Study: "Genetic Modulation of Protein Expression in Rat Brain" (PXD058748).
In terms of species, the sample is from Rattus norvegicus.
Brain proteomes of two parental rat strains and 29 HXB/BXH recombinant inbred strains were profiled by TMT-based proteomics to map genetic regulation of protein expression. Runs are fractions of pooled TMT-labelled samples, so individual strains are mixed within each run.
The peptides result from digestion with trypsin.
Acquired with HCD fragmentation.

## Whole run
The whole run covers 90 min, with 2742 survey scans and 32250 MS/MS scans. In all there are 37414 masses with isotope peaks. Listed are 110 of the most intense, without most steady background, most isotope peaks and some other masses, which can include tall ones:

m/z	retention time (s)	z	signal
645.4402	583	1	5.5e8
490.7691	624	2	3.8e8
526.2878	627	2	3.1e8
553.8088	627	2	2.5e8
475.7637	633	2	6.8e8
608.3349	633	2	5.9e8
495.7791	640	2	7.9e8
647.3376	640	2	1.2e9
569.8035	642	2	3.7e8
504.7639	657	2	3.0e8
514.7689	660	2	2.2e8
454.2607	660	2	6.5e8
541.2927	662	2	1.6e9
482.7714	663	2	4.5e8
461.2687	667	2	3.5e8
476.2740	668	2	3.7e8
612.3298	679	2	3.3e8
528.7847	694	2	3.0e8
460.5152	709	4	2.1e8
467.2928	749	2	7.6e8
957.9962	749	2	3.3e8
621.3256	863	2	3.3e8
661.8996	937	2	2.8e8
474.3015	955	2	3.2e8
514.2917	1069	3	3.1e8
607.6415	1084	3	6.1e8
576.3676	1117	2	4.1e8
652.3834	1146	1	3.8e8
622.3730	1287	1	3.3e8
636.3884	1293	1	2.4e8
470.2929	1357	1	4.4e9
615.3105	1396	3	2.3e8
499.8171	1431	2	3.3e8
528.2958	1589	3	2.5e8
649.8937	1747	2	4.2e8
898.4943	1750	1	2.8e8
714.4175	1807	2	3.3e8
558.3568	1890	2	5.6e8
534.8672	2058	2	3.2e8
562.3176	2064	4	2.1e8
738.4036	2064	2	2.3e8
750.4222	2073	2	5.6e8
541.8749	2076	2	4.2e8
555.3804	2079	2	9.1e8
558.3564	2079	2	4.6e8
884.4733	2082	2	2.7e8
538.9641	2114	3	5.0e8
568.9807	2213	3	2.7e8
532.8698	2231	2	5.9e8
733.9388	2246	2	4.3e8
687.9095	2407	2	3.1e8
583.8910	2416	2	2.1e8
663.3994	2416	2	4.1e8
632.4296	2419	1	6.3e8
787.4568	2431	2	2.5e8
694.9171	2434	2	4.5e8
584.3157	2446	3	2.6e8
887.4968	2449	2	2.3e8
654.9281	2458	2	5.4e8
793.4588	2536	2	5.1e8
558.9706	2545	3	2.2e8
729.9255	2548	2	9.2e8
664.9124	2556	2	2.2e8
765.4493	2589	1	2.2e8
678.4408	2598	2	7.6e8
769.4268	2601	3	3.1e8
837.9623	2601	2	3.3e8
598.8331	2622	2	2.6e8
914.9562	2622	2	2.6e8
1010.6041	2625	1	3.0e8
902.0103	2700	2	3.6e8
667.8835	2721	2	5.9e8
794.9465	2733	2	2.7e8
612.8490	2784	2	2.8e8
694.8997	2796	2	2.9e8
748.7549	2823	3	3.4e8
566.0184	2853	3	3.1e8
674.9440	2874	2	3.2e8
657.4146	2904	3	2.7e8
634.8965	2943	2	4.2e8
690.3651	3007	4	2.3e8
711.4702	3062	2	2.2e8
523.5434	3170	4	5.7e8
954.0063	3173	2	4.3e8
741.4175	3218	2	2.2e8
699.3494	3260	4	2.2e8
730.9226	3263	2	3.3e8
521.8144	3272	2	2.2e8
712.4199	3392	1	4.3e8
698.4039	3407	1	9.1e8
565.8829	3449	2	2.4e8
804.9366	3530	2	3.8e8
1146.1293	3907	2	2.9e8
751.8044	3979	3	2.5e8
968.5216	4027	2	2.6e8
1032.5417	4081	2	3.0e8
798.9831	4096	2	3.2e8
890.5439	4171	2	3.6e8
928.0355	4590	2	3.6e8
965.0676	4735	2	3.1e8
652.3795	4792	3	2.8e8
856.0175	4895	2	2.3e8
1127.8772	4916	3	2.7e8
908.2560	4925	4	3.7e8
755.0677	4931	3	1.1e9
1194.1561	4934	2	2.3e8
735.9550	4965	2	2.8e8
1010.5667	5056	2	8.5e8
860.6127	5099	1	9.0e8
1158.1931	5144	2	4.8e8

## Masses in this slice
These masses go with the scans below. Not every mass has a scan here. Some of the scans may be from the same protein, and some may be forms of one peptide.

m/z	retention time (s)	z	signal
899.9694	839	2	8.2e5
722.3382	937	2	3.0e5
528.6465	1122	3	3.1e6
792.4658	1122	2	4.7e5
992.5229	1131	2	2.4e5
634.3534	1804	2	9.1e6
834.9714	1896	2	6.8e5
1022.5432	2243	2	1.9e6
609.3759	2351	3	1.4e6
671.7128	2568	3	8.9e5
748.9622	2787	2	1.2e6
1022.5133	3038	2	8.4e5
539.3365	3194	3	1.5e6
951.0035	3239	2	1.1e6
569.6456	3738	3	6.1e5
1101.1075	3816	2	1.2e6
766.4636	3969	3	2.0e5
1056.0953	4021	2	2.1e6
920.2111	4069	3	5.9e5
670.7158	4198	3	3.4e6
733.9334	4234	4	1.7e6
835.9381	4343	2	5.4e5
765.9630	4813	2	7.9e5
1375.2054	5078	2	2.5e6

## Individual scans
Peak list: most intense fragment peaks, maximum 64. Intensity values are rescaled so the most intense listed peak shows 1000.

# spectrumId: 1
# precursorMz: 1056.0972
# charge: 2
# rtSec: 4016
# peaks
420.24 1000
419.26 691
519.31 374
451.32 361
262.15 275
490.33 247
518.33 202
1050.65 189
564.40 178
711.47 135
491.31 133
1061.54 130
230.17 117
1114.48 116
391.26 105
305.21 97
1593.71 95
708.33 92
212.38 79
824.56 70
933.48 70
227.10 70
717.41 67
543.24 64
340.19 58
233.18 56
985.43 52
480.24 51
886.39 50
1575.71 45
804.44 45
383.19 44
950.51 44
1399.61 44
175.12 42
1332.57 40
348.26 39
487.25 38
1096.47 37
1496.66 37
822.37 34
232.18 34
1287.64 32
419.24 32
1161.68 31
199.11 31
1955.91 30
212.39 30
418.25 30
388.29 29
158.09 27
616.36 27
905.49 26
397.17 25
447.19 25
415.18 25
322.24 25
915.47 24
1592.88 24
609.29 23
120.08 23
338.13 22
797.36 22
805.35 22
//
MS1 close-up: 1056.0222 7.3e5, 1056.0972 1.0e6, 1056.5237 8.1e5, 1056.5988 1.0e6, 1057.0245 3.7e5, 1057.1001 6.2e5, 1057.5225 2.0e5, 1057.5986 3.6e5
Hits:
- (tmtpro)-DVPTSEQPELFLK(tmtpro) - high
Protein: Serine/threonine-protein phosphatase 2A 56 kDa regulatory subunit (Ppp2r5e, A0ABK0LBC2)
Peak annotations:
* 120.08 = imm(F)
* 199.11 = int PT
* 227.10 = int PE
* 305.21 = whole tag
* 340.19 = int PEL
* 415.18 = int PTSE
* 420.24 = b1
* 451.32 = y1
* 487.25 = int PELF
* 491.31 = a2
* 519.31 = b2
* 543.24 = int PTSEQ
* 564.40 = y2
* 616.36 = b3
* 711.47 = y3
* 717.41 = b4
* 804.44 = b5
* 824.56 = y4
* 905.49 = a6
* 915.47 = b6-H2O
* 933.48 = b6
* 1050.65 = y6
* 1061.54 = b7
* 1161.68 = y7-NH3
* 1287.64 = b9
* 1592.88 = y11
Apparently also in the isolation window: (tmtpro)-NVPPGLDEYNPFSDSR [z=2] - y1 175.12, y2 262.15, b2 518.33, y6 708.33, y7 822.37, y8 985.43, y9 1114.48, y12 1399.61, y13 1496.66, y14 1593.71

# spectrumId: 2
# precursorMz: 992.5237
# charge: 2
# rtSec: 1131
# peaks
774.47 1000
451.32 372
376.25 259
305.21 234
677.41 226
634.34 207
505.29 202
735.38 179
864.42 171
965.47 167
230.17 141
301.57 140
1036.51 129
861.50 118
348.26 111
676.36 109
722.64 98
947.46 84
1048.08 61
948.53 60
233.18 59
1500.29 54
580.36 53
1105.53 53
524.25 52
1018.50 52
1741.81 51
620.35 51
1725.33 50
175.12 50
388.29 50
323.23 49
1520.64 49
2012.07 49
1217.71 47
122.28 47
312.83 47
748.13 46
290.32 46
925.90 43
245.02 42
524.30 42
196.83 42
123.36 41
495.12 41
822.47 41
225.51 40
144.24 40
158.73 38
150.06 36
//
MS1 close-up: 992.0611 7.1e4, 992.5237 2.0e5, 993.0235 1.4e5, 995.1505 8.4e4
Hits:
- (tmtpro)-AEETETASSPPEK(tmtpro) - high
Protein: Protein phosphatase 4, regulatory subunit 2 (Ppp4r2, D4A8H5)
Peak annotations:
* 305.21 = whole tag
* 348.26 = a1
* 376.25 = b1
* 451.32 = y1
* 505.29 = b2
* 580.36 = y2
* 634.34 = b3
* 677.41 = y3
* 735.38 = b4
* 774.47 = y4
* 861.50 = y5
* 864.42 = b5
* 947.46 = b6-H2O
* 948.53 = y6
* 965.47 = b6
* 1018.50 = b7-H2O
* 1036.51 = b7
* 1105.53 = b8-H2O

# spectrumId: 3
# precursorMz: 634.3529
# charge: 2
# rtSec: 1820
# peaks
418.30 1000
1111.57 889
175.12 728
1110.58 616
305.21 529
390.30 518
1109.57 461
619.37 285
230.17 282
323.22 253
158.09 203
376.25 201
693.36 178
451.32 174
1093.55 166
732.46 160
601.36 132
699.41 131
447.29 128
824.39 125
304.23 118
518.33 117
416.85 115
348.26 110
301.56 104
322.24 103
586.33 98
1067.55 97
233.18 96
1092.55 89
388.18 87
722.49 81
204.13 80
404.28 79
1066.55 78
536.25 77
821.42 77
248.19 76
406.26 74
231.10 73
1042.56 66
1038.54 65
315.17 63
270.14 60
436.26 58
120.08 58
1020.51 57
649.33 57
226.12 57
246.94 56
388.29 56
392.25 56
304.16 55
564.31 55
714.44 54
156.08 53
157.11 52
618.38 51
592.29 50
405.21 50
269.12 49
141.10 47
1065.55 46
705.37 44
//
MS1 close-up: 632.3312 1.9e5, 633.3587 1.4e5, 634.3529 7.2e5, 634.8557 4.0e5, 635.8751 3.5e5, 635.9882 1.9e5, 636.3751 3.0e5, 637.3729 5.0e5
Hits:
- (tmtpro)-AAATLMTER - high
Protein: Band 3 anion transport protein (Slc4a1, P23562)
Peak annotations:
* 157.11 = y1-H2O
* 158.09 = y1-NH3
* 175.12 = y1
* 304.16 = y2
* 305.21 = whole tag
* 348.26 = a1
* 376.25 = b1
* 388.18 = y3-NH3
* 405.21 = y3
* 447.29 = b2
* 518.33 = b3
* 536.25 = y4
* 601.36 = b4-H2O
* 619.37 = b4
* 649.33 = y5
* 714.44 = b5-H2O
* 732.46 = b5
* 821.42 = y7

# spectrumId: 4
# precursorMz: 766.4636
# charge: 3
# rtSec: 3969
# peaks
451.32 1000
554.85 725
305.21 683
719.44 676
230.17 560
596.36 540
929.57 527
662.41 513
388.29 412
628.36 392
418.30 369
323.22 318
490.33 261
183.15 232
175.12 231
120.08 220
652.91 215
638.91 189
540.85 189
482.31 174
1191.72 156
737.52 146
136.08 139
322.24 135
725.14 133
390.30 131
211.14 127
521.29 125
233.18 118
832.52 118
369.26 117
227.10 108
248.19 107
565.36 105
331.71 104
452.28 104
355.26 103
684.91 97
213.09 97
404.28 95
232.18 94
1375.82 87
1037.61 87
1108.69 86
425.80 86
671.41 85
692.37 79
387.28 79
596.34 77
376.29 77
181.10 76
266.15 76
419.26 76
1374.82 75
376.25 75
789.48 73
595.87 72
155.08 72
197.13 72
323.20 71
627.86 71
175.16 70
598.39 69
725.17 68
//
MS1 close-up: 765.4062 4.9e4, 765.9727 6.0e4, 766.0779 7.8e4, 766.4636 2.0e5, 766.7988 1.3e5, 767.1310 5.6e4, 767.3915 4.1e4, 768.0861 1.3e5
Hits:
- (tmtpro)-K(tmtpro)IEEM(ox)LPLGPNK(tmtpro) - high
Protein: Constitutive coactivator of peroxisome proliferator-activated receptor gamma (Fam120b, A0A0G2K8J8)
Peak annotations:
* 305.21 = whole tag
* 323.20 = y3-NH3++
* 331.71 = y3++
* 369.26 = b1++
* 425.80 = b2++
* 451.32 = y1
* 490.33 = b3++
* 554.85 = b4++
* 565.36 = y2
* 628.36 = b5++
* 662.41 = y3
* 684.91 = b6++
* 719.44 = y4
* 737.52 = b1
* 832.52 = y5
* 929.57 = y6
* 1108.69 = b4
* 1191.72 = b5-CH4SO

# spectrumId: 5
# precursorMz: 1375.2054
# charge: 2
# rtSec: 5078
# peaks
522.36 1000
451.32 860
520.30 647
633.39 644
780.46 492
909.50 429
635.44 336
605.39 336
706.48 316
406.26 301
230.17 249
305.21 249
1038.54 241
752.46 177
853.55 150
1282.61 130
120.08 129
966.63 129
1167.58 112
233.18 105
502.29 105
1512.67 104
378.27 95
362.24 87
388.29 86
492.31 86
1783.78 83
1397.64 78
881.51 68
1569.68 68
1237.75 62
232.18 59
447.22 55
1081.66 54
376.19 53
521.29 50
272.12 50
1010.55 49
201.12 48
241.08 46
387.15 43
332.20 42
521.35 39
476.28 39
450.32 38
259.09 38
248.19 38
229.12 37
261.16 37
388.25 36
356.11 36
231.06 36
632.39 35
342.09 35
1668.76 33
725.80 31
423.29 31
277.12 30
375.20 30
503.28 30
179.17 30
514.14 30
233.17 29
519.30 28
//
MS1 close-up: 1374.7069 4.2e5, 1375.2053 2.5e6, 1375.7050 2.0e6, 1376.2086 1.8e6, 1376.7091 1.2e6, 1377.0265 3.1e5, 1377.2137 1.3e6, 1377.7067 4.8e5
Hits:
- (tmtpro)-TNLFEEEDDDGVDLFAIAK(tmtpro) - high
Protein: WASH complex subunit 2 (Washc2, Q80X08)
Peak annotations:
* 120.08 = imm(F)
* 201.12 = int DL-CO
* 229.12 = int DL
* 231.06 = int DD
* 233.17 = int LF-CO
* 241.08 = int EE-H2O
* 259.09 = int EE
* 261.16 = int LF
* 272.12 = int DGV
* 277.12 = int FE
* 305.21 = whole tag
* 332.20 = int LFA
* 375.20 = int NLF
* 376.19 = int DLF
* 378.27 = a1
* 387.15 = int DDGV
* 406.26 = b1
* 447.22 = int DLFA
* 451.32 = y1
* 492.31 = a2
* 502.29 = b2-H2O
* 503.28 = b2-NH3
* 520.30 = b2
* 522.36 = y2
* 605.39 = a3
* 633.39 = b3
* 635.44 = y3
* 706.48 = y4
* 752.46 = a4
* 780.46 = b4
* 853.55 = y5
* 881.51 = a5
* 909.50 = b5
* 966.63 = y6
* 1010.55 = a6
* 1038.54 = b6
* 1081.66 = y7
* 1167.58 = b7
* 1237.75 = y9
* 1282.61 = b8
* 1397.64 = b9
* 1512.67 = b10
* 1569.68 = b11
* 1668.76 = b12
* 1783.78 = b13

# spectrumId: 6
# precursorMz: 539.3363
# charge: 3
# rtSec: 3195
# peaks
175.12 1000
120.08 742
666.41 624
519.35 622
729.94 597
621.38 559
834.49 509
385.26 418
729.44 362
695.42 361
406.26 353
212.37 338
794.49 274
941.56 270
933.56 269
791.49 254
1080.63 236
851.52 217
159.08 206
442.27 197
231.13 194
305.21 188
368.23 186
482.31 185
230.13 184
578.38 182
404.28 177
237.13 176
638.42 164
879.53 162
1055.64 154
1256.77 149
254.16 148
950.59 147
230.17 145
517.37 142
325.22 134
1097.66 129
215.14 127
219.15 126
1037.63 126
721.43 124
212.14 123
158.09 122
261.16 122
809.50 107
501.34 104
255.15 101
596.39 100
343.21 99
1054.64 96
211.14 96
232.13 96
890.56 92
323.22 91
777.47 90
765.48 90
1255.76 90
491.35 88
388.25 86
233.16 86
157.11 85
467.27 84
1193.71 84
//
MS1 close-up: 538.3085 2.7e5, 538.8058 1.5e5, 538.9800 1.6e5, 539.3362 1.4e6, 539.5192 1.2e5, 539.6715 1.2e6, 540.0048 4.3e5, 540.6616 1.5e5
Hits:
- (tmtpro)-TIFVGGVPRPLR - high
Protein: Cytoplasmic polyadenylation element binding protein 2 (Cpeb2, A0ABK0LST5)
Peak annotations:
* 120.08 = imm(F)
* 157.11 = y1-H2O
* 158.09 = y1-NH3
* 175.12 = y1
* 211.14 = int PL
* 233.16 = int IF-CO
* 254.16 = int PR
* 261.16 = int IF
* 305.21 = whole tag
* 368.23 = y3-NH3
* 385.26 = y3
* 406.26 = b1
* 491.35 = a2
* 501.34 = b2-H2O
* 519.35 = b2
* 621.38 = y5-NH3
* 666.41 = b3
* 765.48 = b4
* 777.47 = y7-NH3
* 834.49 = y8-NH3
* 851.52 = y8
* 879.53 = b6
* 933.56 = y9-NH3
* 950.59 = y9
* 1080.63 = y10-NH3
* 1097.66 = y10
* 1193.71 = y11-NH3

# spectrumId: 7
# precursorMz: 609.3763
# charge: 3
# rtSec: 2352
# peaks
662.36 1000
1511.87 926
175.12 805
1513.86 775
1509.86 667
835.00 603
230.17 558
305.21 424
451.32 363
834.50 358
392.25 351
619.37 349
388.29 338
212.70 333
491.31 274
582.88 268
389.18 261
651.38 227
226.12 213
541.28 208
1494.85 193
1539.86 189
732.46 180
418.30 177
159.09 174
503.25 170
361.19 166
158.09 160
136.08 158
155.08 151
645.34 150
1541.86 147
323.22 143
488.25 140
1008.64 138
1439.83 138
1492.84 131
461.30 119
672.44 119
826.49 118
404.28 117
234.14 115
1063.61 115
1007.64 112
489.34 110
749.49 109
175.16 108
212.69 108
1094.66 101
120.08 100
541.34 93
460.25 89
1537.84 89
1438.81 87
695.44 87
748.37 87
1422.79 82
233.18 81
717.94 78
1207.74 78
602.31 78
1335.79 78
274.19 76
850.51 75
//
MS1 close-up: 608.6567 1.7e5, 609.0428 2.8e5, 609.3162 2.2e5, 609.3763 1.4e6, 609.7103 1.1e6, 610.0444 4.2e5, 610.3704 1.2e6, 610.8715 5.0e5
Hits:
- (tmtpro)-SVQLK(tmtpro)PGAYVR - high
Protein: F-box only protein 7 (Fbxo7, Q68FS3)
Peak annotations:
* 136.08 = imm(Y)
* 158.09 = y1-NH3
* 175.12 = y1
* 226.12 = int PGA
* 274.19 = y2
* 305.21 = whole tag
* 389.18 = int PGAY
* 392.25 = b1
* 488.25 = int PGAYV
* 491.31 = b2
* 582.88 = b5++
* 619.37 = b3
* 645.34 = y6-NH3
* 662.36 = y6
* 695.44 = b8++
* 717.94 = y10++
* 732.46 = b4
* 1094.66 = y7
* 1207.74 = y8

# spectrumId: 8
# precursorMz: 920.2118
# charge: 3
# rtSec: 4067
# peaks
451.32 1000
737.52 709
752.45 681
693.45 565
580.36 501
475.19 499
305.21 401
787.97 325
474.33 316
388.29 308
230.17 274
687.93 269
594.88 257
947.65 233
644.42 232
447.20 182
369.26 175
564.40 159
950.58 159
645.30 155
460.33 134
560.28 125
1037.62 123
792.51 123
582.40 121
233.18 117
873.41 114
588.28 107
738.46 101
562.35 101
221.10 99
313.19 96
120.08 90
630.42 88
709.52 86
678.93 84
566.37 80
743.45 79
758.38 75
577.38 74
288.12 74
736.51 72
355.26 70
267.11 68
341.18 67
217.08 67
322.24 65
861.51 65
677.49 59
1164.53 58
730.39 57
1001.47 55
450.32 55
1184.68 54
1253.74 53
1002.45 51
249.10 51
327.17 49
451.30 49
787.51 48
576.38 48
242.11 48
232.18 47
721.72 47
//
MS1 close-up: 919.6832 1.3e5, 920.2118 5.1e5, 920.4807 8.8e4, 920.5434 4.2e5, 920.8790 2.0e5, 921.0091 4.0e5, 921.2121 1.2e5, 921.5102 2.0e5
Hits:
- (tmtpro)-K(tmtpro)PLPSGVSEAFSGTVIEK(tmtpro) - high
Protein: URI1, prefoldin-like chaperone (Uri1, A0ABK0M3M5)
Peak annotations:
* 120.08 = imm(F)
* 217.08 = int SE
* 242.11 = int PSG
* 288.12 = int SEA
* 305.21 = whole tag
* 341.18 = int PSGV
* 369.26 = b1++
* 451.32 = y1
* 474.33 = b3++
* 562.35 = y2-H2O
* 566.37 = b5++
* 580.36 = y2
* 594.88 = b6++
* 644.42 = b7++
* 678.93 = b8-H2O++
* 687.93 = b8++
* 693.45 = y3
* 709.52 = a1
* 737.52 = b1
* 743.45 = b9-H2O++
* 752.45 = b9++
* 787.97 = b10++
* 792.51 = y4
* 861.51 = b11++
* 947.65 = b3
* 950.58 = y6
* 1037.62 = y7
* 1184.68 = y8

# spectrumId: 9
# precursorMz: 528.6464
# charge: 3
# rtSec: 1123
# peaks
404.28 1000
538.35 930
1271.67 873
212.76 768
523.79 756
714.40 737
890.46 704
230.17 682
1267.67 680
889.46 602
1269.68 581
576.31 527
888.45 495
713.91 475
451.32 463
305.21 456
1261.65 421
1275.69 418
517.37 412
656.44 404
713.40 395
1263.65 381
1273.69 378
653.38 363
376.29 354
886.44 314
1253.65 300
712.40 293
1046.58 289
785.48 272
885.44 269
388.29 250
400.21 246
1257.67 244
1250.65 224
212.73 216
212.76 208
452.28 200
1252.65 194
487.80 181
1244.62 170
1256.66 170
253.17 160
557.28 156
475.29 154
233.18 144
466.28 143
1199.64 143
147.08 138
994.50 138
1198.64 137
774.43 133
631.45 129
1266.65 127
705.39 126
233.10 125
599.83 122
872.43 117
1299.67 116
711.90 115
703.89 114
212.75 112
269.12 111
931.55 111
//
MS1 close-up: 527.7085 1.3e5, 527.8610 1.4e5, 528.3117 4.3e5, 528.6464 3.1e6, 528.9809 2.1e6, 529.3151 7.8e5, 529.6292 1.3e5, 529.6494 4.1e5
Hits:
- (tmtpro)-VLREEDSK(tmtpro) - fairly high
Protein: AMP deaminase 3 (Ampd3, O09178)
Peak annotations:
* 305.21 = whole tag
* 376.29 = a1
* 404.28 = b1
* 451.32 = y1
* 466.28 = b5++
* 517.37 = b2
* 523.79 = b6++
* 538.35 = y2
* 653.38 = y3
* 656.44 = b3-NH3
* 785.48 = b4-NH3
* 931.55 = b5
* 1046.58 = b6

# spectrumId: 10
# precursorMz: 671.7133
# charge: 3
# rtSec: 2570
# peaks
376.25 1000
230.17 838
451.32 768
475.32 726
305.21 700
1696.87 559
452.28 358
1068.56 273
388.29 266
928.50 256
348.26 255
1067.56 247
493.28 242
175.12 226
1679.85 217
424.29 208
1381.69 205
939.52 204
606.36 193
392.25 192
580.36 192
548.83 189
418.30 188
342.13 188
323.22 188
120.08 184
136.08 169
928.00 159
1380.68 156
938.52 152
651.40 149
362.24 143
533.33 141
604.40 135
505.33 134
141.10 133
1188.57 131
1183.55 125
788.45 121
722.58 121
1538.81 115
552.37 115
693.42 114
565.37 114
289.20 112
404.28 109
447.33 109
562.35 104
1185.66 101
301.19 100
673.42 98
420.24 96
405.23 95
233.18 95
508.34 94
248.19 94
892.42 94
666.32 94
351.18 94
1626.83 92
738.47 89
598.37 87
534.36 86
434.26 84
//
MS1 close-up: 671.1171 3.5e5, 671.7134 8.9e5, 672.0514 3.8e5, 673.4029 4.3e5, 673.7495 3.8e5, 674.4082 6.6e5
Hits:
- (tmtpro)-AVPTDEARAFAEK(tmtpro) - high
Protein: Ras-related protein Rab-11A (Rab11a, P62494) (or a close relative)
Peak annotations:
* 120.08 = imm(F)
* 305.21 = whole tag
* 348.26 = a1
* 376.25 = b1
* 447.33 = a2
* 451.32 = y1
* 475.32 = b2
* 548.83 = y7++
* 562.35 = y2-H2O
* 580.36 = y2
* 651.40 = y3
* 673.42 = b4
* 788.45 = b5
* 1538.81 = y11

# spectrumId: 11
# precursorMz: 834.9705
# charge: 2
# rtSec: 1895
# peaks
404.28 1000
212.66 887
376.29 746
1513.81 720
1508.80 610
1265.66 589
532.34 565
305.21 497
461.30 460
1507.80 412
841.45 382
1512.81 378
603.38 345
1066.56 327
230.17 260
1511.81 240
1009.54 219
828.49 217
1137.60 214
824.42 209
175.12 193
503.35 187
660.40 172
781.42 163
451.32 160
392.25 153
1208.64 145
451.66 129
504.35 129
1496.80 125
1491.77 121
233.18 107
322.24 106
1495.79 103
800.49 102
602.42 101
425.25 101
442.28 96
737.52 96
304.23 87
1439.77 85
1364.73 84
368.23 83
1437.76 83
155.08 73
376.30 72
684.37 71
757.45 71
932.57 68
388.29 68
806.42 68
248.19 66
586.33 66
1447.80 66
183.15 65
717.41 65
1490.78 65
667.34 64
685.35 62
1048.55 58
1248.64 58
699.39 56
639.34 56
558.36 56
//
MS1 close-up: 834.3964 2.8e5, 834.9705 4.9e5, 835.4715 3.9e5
Hits:
- (tmtpro)-VGAAGPAPGTGSGPLR - high
Protein: E3 ubiquitin-protein ligase HECTD3 (Hectd3, F1LVZ9)
Peak annotations:
* 155.08 = int GP
* 175.12 = y1
* 305.21 = whole tag
* 368.23 = y3-NH3
* 376.29 = a1
* 404.28 = b1
* 425.25 = y4-NH3
* 442.28 = y4
* 461.30 = b2
* 504.35 = a3
* 532.34 = b3
* 586.33 = y6
* 603.38 = b4
* 660.40 = b5
* 757.45 = b6
* 800.49 = a7
* 824.42 = y9-NH3
* 828.49 = b7
* 841.45 = y9
* 1009.54 = y11
* 1048.55 = y12-H2O
* 1066.56 = y12
* 1137.60 = y13
* 1208.64 = y14
* 1248.64 = y15-NH3
* 1265.66 = y15

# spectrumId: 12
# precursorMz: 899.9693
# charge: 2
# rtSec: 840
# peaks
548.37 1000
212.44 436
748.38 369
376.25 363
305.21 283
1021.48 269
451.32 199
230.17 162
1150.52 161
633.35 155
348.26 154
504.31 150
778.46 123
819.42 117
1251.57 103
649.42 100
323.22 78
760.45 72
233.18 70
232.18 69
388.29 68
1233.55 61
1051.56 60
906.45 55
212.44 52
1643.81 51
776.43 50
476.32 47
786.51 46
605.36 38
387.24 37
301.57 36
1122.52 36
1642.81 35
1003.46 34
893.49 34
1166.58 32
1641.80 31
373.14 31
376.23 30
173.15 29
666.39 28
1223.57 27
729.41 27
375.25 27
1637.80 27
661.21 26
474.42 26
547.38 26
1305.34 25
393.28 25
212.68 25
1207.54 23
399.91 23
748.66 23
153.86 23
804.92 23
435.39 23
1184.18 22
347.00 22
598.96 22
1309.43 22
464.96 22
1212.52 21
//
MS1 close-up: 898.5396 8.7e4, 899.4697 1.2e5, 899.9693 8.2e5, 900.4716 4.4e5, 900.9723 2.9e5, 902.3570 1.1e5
Hits:
- (tmtpro)-AQEDASDETPK(tmtpro) - high
Protein: Sushi domain containing 5 (Predicted) (Susd5, A6I3N1)
Peak annotations:
* 305.21 = whole tag
* 348.26 = a1
* 373.14 = int QED
* 376.25 = b1
* 451.32 = y1
* 476.32 = a2
* 504.31 = b2
* 548.37 = y2
* 605.36 = a3
* 633.35 = b3
* 649.42 = y3
* 748.38 = b4
* 760.45 = y4-H2O
* 778.46 = y4
* 819.42 = b5
* 893.49 = y5
* 906.45 = b6
* 1003.46 = b7-H2O
* 1021.48 = b7
* 1051.56 = y7
* 1122.52 = a8
* 1150.52 = b8
* 1166.58 = y8
* 1223.57 = a9
* 1233.55 = b9-H2O
* 1251.57 = b9

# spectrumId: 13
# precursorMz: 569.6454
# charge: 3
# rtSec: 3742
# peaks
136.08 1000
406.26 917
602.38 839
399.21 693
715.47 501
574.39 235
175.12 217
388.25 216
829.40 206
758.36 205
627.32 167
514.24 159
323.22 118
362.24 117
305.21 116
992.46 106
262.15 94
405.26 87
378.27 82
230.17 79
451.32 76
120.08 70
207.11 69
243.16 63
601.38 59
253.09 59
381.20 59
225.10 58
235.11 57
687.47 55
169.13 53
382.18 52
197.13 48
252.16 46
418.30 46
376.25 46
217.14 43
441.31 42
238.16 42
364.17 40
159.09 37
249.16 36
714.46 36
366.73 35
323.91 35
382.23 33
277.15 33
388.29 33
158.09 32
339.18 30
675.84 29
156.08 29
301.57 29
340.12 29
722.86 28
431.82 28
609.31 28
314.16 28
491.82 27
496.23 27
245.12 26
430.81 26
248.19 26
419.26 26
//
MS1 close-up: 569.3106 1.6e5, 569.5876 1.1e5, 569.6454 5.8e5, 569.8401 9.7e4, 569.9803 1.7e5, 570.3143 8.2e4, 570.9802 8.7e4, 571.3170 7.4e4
Hits:
- (tmtpro)-TPVLYAMLDHSR - high
Protein: Myelin protein P0 (Mpz, P06907)
Peak annotations:
* 136.08 = imm(Y)
* 158.09 = y1-NH3
* 169.13 = int PV-CO
* 175.12 = y1
* 197.13 = int PV
* 207.11 = int YA-CO
* 225.10 = int HS
* 235.11 = int YA
* 245.12 = y2-NH3
* 249.16 = int LY-CO
* 253.09 = int DH
* 262.15 = y2
* 277.15 = int LY
* 305.21 = whole tag
* 314.16 = y5++
* 340.12 = int DHS
* 378.27 = a1
* 381.20 = y3-H2O
* 382.18 = y3-NH3
* 399.21 = y3
* 406.26 = b1
* 496.23 = y4-H2O
* 514.24 = y4
* 574.39 = a3
* 602.38 = b3
* 609.31 = y5-H2O
* 627.32 = y5
* 687.47 = a4
* 715.47 = b4
* 758.36 = y6
* 829.40 = y7
* 992.46 = y8

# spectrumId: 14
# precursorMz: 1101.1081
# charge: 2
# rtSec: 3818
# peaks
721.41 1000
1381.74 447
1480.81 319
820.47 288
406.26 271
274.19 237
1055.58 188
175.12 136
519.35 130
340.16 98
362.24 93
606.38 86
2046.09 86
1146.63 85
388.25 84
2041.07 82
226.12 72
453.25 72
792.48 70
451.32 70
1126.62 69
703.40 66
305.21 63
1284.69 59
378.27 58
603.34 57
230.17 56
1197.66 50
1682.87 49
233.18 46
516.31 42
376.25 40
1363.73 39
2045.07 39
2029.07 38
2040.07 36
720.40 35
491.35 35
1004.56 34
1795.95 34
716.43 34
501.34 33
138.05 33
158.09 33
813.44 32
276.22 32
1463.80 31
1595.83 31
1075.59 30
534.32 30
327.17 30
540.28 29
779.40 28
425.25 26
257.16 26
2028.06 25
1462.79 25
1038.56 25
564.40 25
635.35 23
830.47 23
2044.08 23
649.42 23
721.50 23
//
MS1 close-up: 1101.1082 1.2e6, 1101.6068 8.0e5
Hits:
- (tmtpro)-TLSDVPSAAPQNLSLEVR - high
Protein: Neogenin (Neo1, P97603)
Peak annotations:
* 158.09 = y1-NH3
* 175.12 = y1
* 226.12 = int PQ
* 257.16 = y2-NH3
* 274.19 = y2
* 305.21 = whole tag
* 327.17 = int PSAA
* 340.16 = int PQN
* 378.27 = a1
* 406.26 = b1
* 453.25 = int PQNL
* 491.35 = a2
* 501.34 = b2-H2O
* 516.31 = y4
* 519.35 = b2
* 540.28 = int PQNLS
* 603.34 = y5
* 606.38 = b3
* 703.40 = b4-H2O
* 716.43 = y6
* 721.41 = b4
* 792.48 = a5
* 813.44 = y7-NH3
* 820.47 = b5
* 830.47 = y7
* 1004.56 = b7
* 1038.56 = y9-NH3
* 1055.58 = y9
* 1075.59 = b8
* 1126.62 = y10
* 1146.63 = b9
* 1197.66 = y11
* 1284.69 = y12
* 1363.73 = y13-H2O
* 1381.74 = y13
* 1462.79 = y14-H2O
* 1463.80 = y14-H2O isotope
* 1480.81 = y14
* 1595.83 = y15
* 1682.87 = y16
* 1795.95 = y17

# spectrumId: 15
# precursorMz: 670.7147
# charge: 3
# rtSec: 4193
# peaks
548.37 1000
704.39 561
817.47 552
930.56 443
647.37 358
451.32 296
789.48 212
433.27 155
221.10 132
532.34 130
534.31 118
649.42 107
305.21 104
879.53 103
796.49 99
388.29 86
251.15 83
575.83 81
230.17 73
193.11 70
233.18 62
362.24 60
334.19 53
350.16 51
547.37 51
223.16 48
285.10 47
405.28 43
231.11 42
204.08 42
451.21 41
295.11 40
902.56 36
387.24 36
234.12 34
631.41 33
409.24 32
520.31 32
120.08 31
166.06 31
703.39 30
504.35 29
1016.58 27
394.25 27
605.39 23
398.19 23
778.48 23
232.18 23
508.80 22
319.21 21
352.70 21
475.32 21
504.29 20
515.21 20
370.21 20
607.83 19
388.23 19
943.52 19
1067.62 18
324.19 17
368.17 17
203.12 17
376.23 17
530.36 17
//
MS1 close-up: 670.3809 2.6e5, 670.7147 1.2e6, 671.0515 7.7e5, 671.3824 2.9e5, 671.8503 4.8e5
Hits:
- (tmtpro)-GAVDGILHM(ox)FTPK(tmtpro) - high
Protein: Sodium-dependent neutral amino acid transporter SLC6A17 (Slc6a17, P31662)
Peak annotations:
* 120.08 = imm(F)
* 223.16 = int LH-CO
* 251.15 = int LH
* 285.10 = int HM(ox)
* 295.11 = int M(ox)F
* 305.21 = whole tag
* 362.24 = b1
* 398.19 = int LHM(ox)
* 405.28 = a2
* 433.27 = b2
* 451.32 = y1
* 504.35 = a3
* 530.36 = y2-H2O
* 532.34 = b3
* 534.31 = b8++
* 548.37 = y2
* 607.83 = b9++
* 631.41 = y3-H2O
* 647.37 = b4
* 649.42 = y3
* 704.39 = b5
* 778.48 = y4-H2O
* 789.48 = a6
* 796.49 = y4
* 817.47 = b6
* 879.53 = y5-CH4SO
* 902.56 = a7
* 930.56 = b7
* 943.52 = y5
* 1016.58 = y6-CH4SO
* 1067.62 = b8

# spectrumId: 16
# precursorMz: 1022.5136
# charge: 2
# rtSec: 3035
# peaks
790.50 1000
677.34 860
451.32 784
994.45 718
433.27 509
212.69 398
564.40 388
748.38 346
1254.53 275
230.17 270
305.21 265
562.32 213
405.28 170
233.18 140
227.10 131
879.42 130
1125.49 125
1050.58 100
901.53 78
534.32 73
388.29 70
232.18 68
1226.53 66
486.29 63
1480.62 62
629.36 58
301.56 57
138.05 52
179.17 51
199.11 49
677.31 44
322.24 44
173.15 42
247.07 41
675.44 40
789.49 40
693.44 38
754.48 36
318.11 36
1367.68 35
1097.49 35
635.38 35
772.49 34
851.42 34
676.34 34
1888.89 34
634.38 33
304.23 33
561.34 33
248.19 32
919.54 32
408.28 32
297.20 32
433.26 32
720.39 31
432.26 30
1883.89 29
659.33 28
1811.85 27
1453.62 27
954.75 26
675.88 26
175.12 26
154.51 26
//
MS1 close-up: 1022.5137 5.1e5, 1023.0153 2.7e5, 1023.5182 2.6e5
Hits:
- (tmtpro)-QEDAMDMEPEIK(tmtpro) - high
Protein: Constitutive coactivator of peroxisome proliferator-activated receptor gamma (Fam120b, A0A0G2K8J8)
Peak annotations:
* 199.11 = int EP-CO
* 227.10 = int EP
* 247.07 = int MD
* 305.21 = whole tag
* 318.11 = int DAM
* 405.28 = a1
* 433.27 = b1
* 451.32 = y1
* 534.32 = a2
* 562.32 = b2
* 564.40 = y2
* 659.33 = b3-H2O
* 675.44 = y3-H2O
* 677.34 = b3
* 693.44 = y3
* 720.39 = a4
* 748.38 = b4
* 772.49 = y4-H2O
* 790.50 = y4
* 851.42 = a5
* 879.42 = b5
* 901.53 = y5-H2O
* 919.54 = y5
* 994.45 = b6
* 1050.58 = y6
* 1097.49 = a7
* 1125.49 = b7
* 1226.53 = a8
* 1254.53 = b8
* 1367.68 = y9
* 1480.62 = b10

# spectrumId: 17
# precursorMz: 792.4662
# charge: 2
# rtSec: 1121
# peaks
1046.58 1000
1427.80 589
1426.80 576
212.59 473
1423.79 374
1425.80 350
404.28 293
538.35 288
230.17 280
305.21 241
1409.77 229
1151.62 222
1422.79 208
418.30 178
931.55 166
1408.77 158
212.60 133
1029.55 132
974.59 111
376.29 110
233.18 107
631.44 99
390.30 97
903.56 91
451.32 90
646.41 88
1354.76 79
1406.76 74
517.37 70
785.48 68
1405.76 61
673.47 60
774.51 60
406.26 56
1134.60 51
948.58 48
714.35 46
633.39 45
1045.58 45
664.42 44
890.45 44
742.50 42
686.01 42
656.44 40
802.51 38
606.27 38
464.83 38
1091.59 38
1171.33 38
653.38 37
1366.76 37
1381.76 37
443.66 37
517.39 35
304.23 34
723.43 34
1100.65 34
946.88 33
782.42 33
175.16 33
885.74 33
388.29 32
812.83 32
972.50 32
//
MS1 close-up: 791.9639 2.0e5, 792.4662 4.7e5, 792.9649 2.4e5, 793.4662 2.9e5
Same neutral mass as scan 9, at another charge and at about the same time. The peaks in common include that scan's b1, b2, b5, b6, y1, y2 and y3.
Hits:
- (tmtpro)-VLREEDSK(tmtpro) - high
Protein: AMP deaminase 3 (Ampd3, O09178)
Peak annotations:
* 305.21 = whole tag
* 376.29 = a1
* 404.28 = b1
* 451.32 = y1
* 517.37 = b2
* 538.35 = y2
* 653.38 = y3
* 656.44 = b3-NH3
* 673.47 = b3
* 774.51 = a4
* 782.42 = y4
* 785.48 = b4-NH3
* 802.51 = b4
* 903.56 = a5
* 931.55 = b5
* 1029.55 = b6-NH3
* 1046.58 = b6

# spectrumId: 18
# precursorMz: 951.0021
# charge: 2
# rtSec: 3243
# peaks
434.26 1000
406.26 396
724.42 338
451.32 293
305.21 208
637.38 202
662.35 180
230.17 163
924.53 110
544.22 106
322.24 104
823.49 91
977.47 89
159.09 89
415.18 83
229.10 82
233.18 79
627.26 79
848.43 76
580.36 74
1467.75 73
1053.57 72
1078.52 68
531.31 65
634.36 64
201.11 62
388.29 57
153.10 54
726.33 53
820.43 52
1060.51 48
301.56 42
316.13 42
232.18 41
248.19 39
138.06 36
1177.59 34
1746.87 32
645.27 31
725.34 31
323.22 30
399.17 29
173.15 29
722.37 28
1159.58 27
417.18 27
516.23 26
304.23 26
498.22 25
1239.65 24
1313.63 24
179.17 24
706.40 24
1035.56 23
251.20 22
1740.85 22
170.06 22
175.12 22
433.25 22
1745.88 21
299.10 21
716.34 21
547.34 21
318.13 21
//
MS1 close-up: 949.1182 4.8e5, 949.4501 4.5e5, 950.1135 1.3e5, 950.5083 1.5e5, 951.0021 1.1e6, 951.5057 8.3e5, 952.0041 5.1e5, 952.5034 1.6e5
Hits:
- (tmtpro)-EPMWETVSGEK(tmtpro) - high
Protein: Small ribosomal subunit protein uS10m (Mrps10, Q7TQ82)
Peak annotations:
* 159.09 = imm(W)
* 201.11 = int PM-CO
* 229.10 = int PM
* 305.21 = whole tag
* 316.13 = int WE
* 318.13 = int MW
* 399.17 = int WET-H2O
* 406.26 = a1
* 415.18 = int PMW
* 417.18 = int WET
* 434.26 = b1
* 451.32 = y1
* 531.31 = b2
* 544.22 = int PMWE
* 580.36 = y2
* 634.36 = a3
* 637.38 = y3
* 645.27 = int PMWET
* 662.35 = b3
* 706.40 = y4-H2O
* 724.42 = y4
* 820.43 = a4
* 823.49 = y5
* 848.43 = b4
* 924.53 = y6
* 977.47 = b5
* 1035.56 = y7-H2O
* 1053.57 = y7
* 1060.51 = b6-H2O
* 1078.52 = b6
* 1159.58 = b7-H2O
* 1177.59 = b7
* 1239.65 = y8
* 1467.75 = y10

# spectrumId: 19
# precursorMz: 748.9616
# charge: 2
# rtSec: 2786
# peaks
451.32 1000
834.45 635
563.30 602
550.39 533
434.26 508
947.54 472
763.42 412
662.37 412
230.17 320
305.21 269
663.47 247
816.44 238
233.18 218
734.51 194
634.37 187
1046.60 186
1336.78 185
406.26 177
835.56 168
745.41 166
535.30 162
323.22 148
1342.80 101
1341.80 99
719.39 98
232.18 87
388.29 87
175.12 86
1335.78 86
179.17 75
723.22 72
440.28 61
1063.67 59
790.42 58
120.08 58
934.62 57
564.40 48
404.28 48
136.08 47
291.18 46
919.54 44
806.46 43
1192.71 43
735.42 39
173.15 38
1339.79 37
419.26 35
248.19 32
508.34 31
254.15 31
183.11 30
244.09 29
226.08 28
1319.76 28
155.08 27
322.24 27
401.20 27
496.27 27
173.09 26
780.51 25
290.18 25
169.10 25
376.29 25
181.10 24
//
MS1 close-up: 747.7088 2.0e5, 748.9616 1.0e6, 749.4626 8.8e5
Hits:
- (tmtpro)-EEVTAIVK(tmtpro) - high
Protein: Arf-GAP with Rho-GAP domain, ANK repeat and PH domain-containing protein 1 (Arap1, A0A8I6AQA1)
Peak annotations:
* 155.08 = int TA-H2O
* 173.09 = int TA
* 305.21 = whole tag
* 401.20 = int EVTA
* 406.26 = a1
* 434.26 = b1
* 451.32 = y1
* 535.30 = a2
* 550.39 = y2
* 563.30 = b2
* 634.37 = a3
* 662.37 = b3
* 663.47 = y3
* 734.51 = y4
* 735.42 = a4
* 745.41 = b4-H2O
* 763.42 = b4
* 806.46 = a5
* 816.44 = b5-H2O
* 834.45 = b5
* 835.56 = y5
* 919.54 = a6
* 934.62 = y6
* 947.54 = b6
* 1046.60 = b7
* 1063.67 = y7

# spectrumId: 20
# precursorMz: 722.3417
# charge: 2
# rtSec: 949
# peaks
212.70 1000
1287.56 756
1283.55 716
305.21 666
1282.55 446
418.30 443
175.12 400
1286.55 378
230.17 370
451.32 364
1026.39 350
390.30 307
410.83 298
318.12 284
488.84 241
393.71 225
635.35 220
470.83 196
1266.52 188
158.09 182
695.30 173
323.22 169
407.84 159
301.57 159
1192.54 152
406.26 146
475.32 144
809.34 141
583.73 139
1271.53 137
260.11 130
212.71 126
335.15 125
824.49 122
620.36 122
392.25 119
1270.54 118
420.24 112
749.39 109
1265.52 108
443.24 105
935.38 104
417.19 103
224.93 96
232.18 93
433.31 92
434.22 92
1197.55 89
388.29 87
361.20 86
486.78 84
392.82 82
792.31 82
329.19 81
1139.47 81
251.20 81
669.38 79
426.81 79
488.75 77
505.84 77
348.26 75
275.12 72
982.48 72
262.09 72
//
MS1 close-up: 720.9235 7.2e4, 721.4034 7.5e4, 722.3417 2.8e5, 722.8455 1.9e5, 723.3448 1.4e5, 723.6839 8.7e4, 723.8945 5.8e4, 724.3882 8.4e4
Hits:
- (tmtpro)-IGC(cam)NTC(cam)VC(cam)R - high
Protein: von Willebrand factor (Vwf, F1M957)
Peak annotations:
* 158.09 = y1-NH3
* 175.12 = y1
* 305.21 = whole tag
* 318.12 = y2-NH3
* 335.15 = y2
* 390.30 = a1
* 417.19 = y3-NH3
* 418.30 = b1
* 434.22 = y3
* 475.32 = b2
* 635.35 = b3
* 695.30 = y5
* 749.39 = b4
* 792.31 = y6-NH3
* 809.34 = y6
* 1026.39 = y8

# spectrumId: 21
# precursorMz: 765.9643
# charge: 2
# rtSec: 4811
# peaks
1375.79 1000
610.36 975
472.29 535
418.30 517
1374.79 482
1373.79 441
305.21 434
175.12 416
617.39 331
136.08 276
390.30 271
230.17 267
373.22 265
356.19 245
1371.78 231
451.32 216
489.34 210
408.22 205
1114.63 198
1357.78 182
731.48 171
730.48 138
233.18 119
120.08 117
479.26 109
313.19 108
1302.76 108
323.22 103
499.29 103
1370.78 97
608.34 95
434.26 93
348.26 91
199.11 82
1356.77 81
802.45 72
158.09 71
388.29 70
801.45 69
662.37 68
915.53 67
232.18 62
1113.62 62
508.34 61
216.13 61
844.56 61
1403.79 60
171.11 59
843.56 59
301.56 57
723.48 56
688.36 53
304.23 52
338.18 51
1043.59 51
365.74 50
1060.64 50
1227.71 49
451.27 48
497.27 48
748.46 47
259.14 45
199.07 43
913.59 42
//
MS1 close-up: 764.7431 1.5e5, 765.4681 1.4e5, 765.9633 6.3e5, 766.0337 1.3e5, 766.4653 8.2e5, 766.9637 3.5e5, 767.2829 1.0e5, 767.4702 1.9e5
Hits:
- (tmtpro)-LAQLLSEVPTR - high
Protein: KIAA1549 homolog (Kiaa1549, D3Z9D0)
Peak annotations:
* 158.09 = y1-NH3
* 175.12 = y1
* 259.14 = y2-NH3
* 305.21 = whole tag
* 313.19 = int AQL
* 356.19 = y3-NH3
* 373.22 = y3
* 390.30 = a1
* 418.30 = b1
* 472.29 = y4
* 489.34 = b2
* 617.39 = b3
* 688.36 = y6
* 730.48 = b4
* 801.45 = y7
* 802.45 = y7 isotope
* 843.56 = b5
* 844.56 = b5 isotope
* 1113.62 = y10

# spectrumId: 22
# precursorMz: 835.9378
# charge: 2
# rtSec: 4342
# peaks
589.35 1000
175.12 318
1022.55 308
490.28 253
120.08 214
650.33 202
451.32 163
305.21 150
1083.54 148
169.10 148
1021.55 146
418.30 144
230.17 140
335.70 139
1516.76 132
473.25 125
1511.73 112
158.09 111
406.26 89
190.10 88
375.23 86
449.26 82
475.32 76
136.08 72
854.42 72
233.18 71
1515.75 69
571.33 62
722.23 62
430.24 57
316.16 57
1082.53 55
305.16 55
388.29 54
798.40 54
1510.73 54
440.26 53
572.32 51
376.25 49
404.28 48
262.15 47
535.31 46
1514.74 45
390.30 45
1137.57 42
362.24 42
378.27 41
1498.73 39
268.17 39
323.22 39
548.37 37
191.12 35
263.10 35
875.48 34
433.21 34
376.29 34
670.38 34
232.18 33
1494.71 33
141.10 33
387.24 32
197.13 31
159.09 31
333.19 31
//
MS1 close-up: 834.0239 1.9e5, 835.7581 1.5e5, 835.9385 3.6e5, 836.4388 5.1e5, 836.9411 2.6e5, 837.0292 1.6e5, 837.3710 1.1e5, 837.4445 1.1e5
Hits:
- (tmtpro)-TEDFGLDVPAFR - high
Protein: Dual specificity testis-specific protein kinase 1 (Tesk1, Q63572)
Peak annotations:
* 120.08 = imm(F)
* 141.10 = int PA-CO
* 158.09 = y1-NH3
* 169.10 = int PA
* 175.12 = y1
* 197.13 = int VP
* 263.10 = int DF
* 268.17 = int VPA
* 305.16 = y2-NH3
* 305.21 = whole tag
* 316.16 = int PAF
* 378.27 = a1
* 406.26 = b1
* 433.21 = int DFGL
* 473.25 = y4-NH3
* 490.28 = y4
* 535.31 = b2
* 572.32 = y5-NH3
* 589.35 = y5
* 650.33 = b3
* 854.42 = b5
* 1021.55 = y9
* 1082.53 = b7

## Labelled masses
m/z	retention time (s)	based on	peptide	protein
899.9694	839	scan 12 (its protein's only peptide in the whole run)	(tmtpro)-AQEDASDETPK(tmtpro)	Susd5 (rests on one peptide)
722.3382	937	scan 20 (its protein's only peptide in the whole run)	(tmtpro)-IGC(cam)NTC(cam)VC(cam)R	Vwf (rests on one peptide)
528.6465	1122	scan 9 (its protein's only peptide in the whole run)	(tmtpro)-VLREEDSK(tmtpro)	Ampd3 (rests on one peptide)
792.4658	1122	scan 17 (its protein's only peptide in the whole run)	(tmtpro)-VLREEDSK(tmtpro)	Ampd3 (rests on one peptide)
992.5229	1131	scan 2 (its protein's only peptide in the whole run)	(tmtpro)-AEETETASSPPEK(tmtpro)	Ppp4r2 (rests on one peptide)
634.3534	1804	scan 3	(tmtpro)-AAATLMTER	Slc4a1
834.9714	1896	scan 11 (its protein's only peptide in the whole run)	(tmtpro)-VGAAGPAPGTGSGPLR	Hectd3 (rests on one peptide)
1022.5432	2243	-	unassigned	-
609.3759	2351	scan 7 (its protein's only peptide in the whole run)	(tmtpro)-SVQLK(tmtpro)PGAYVR	Fbxo7 (rests on one peptide)
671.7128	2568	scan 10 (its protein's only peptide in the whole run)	(tmtpro)-AVPTDEARAFAEK(tmtpro)	Rab11a (or a close relative) (rests on one peptide)
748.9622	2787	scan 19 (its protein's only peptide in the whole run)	(tmtpro)-EEVTAIVK(tmtpro)	Arap1 (rests on one peptide)
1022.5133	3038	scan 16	(tmtpro)-QEDAMDMEPEIK(tmtpro)	Fam120b
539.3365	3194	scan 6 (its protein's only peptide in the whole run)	(tmtpro)-TIFVGGVPRPLR	Cpeb2 (rests on one peptide)
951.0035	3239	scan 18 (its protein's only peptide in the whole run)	(tmtpro)-EPMWETVSGEK(tmtpro)	Mrps10 (rests on one peptide)
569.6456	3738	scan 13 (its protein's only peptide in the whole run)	(tmtpro)-TPVLYAMLDHSR	Mpz (rests on one peptide)
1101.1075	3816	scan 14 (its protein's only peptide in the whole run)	(tmtpro)-TLSDVPSAAPQNLSLEVR	Neo1 (rests on one peptide)
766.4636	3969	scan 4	(tmtpro)-K(tmtpro)IEEM(ox)LPLGPNK(tmtpro)	Fam120b
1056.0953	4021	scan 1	(tmtpro)-DVPTSEQPELFLK(tmtpro)	Ppp2r5e
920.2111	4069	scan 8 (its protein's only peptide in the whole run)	(tmtpro)-K(tmtpro)PLPSGVSEAFSGTVIEK(tmtpro)	Uri1 (rests on one peptide)
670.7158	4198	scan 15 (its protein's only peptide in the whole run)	(tmtpro)-GAVDGILHM(ox)FTPK(tmtpro)	Slc6a17 (rests on one peptide)
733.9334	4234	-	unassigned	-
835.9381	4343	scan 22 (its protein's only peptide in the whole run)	(tmtpro)-TEDFGLDVPAFR	Tesk1 (rests on one peptide)
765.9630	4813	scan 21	(tmtpro)-LAQLLSEVPTR	KIAA1549 homolog (D3Z9D0)
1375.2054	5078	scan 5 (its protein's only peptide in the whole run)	(tmtpro)-TNLFEEEDDDGVDLFAIAK(tmtpro)	Washc2 (rests on one peptide)

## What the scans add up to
- Scans 4 and 16: 2 peptides of Constitutive coactivator of peroxisome proliferator-activated receptor gamma (Fam120b, A0A0G2K8J8). These scans cover residues 283-294 and 432-443 of its 789 residues.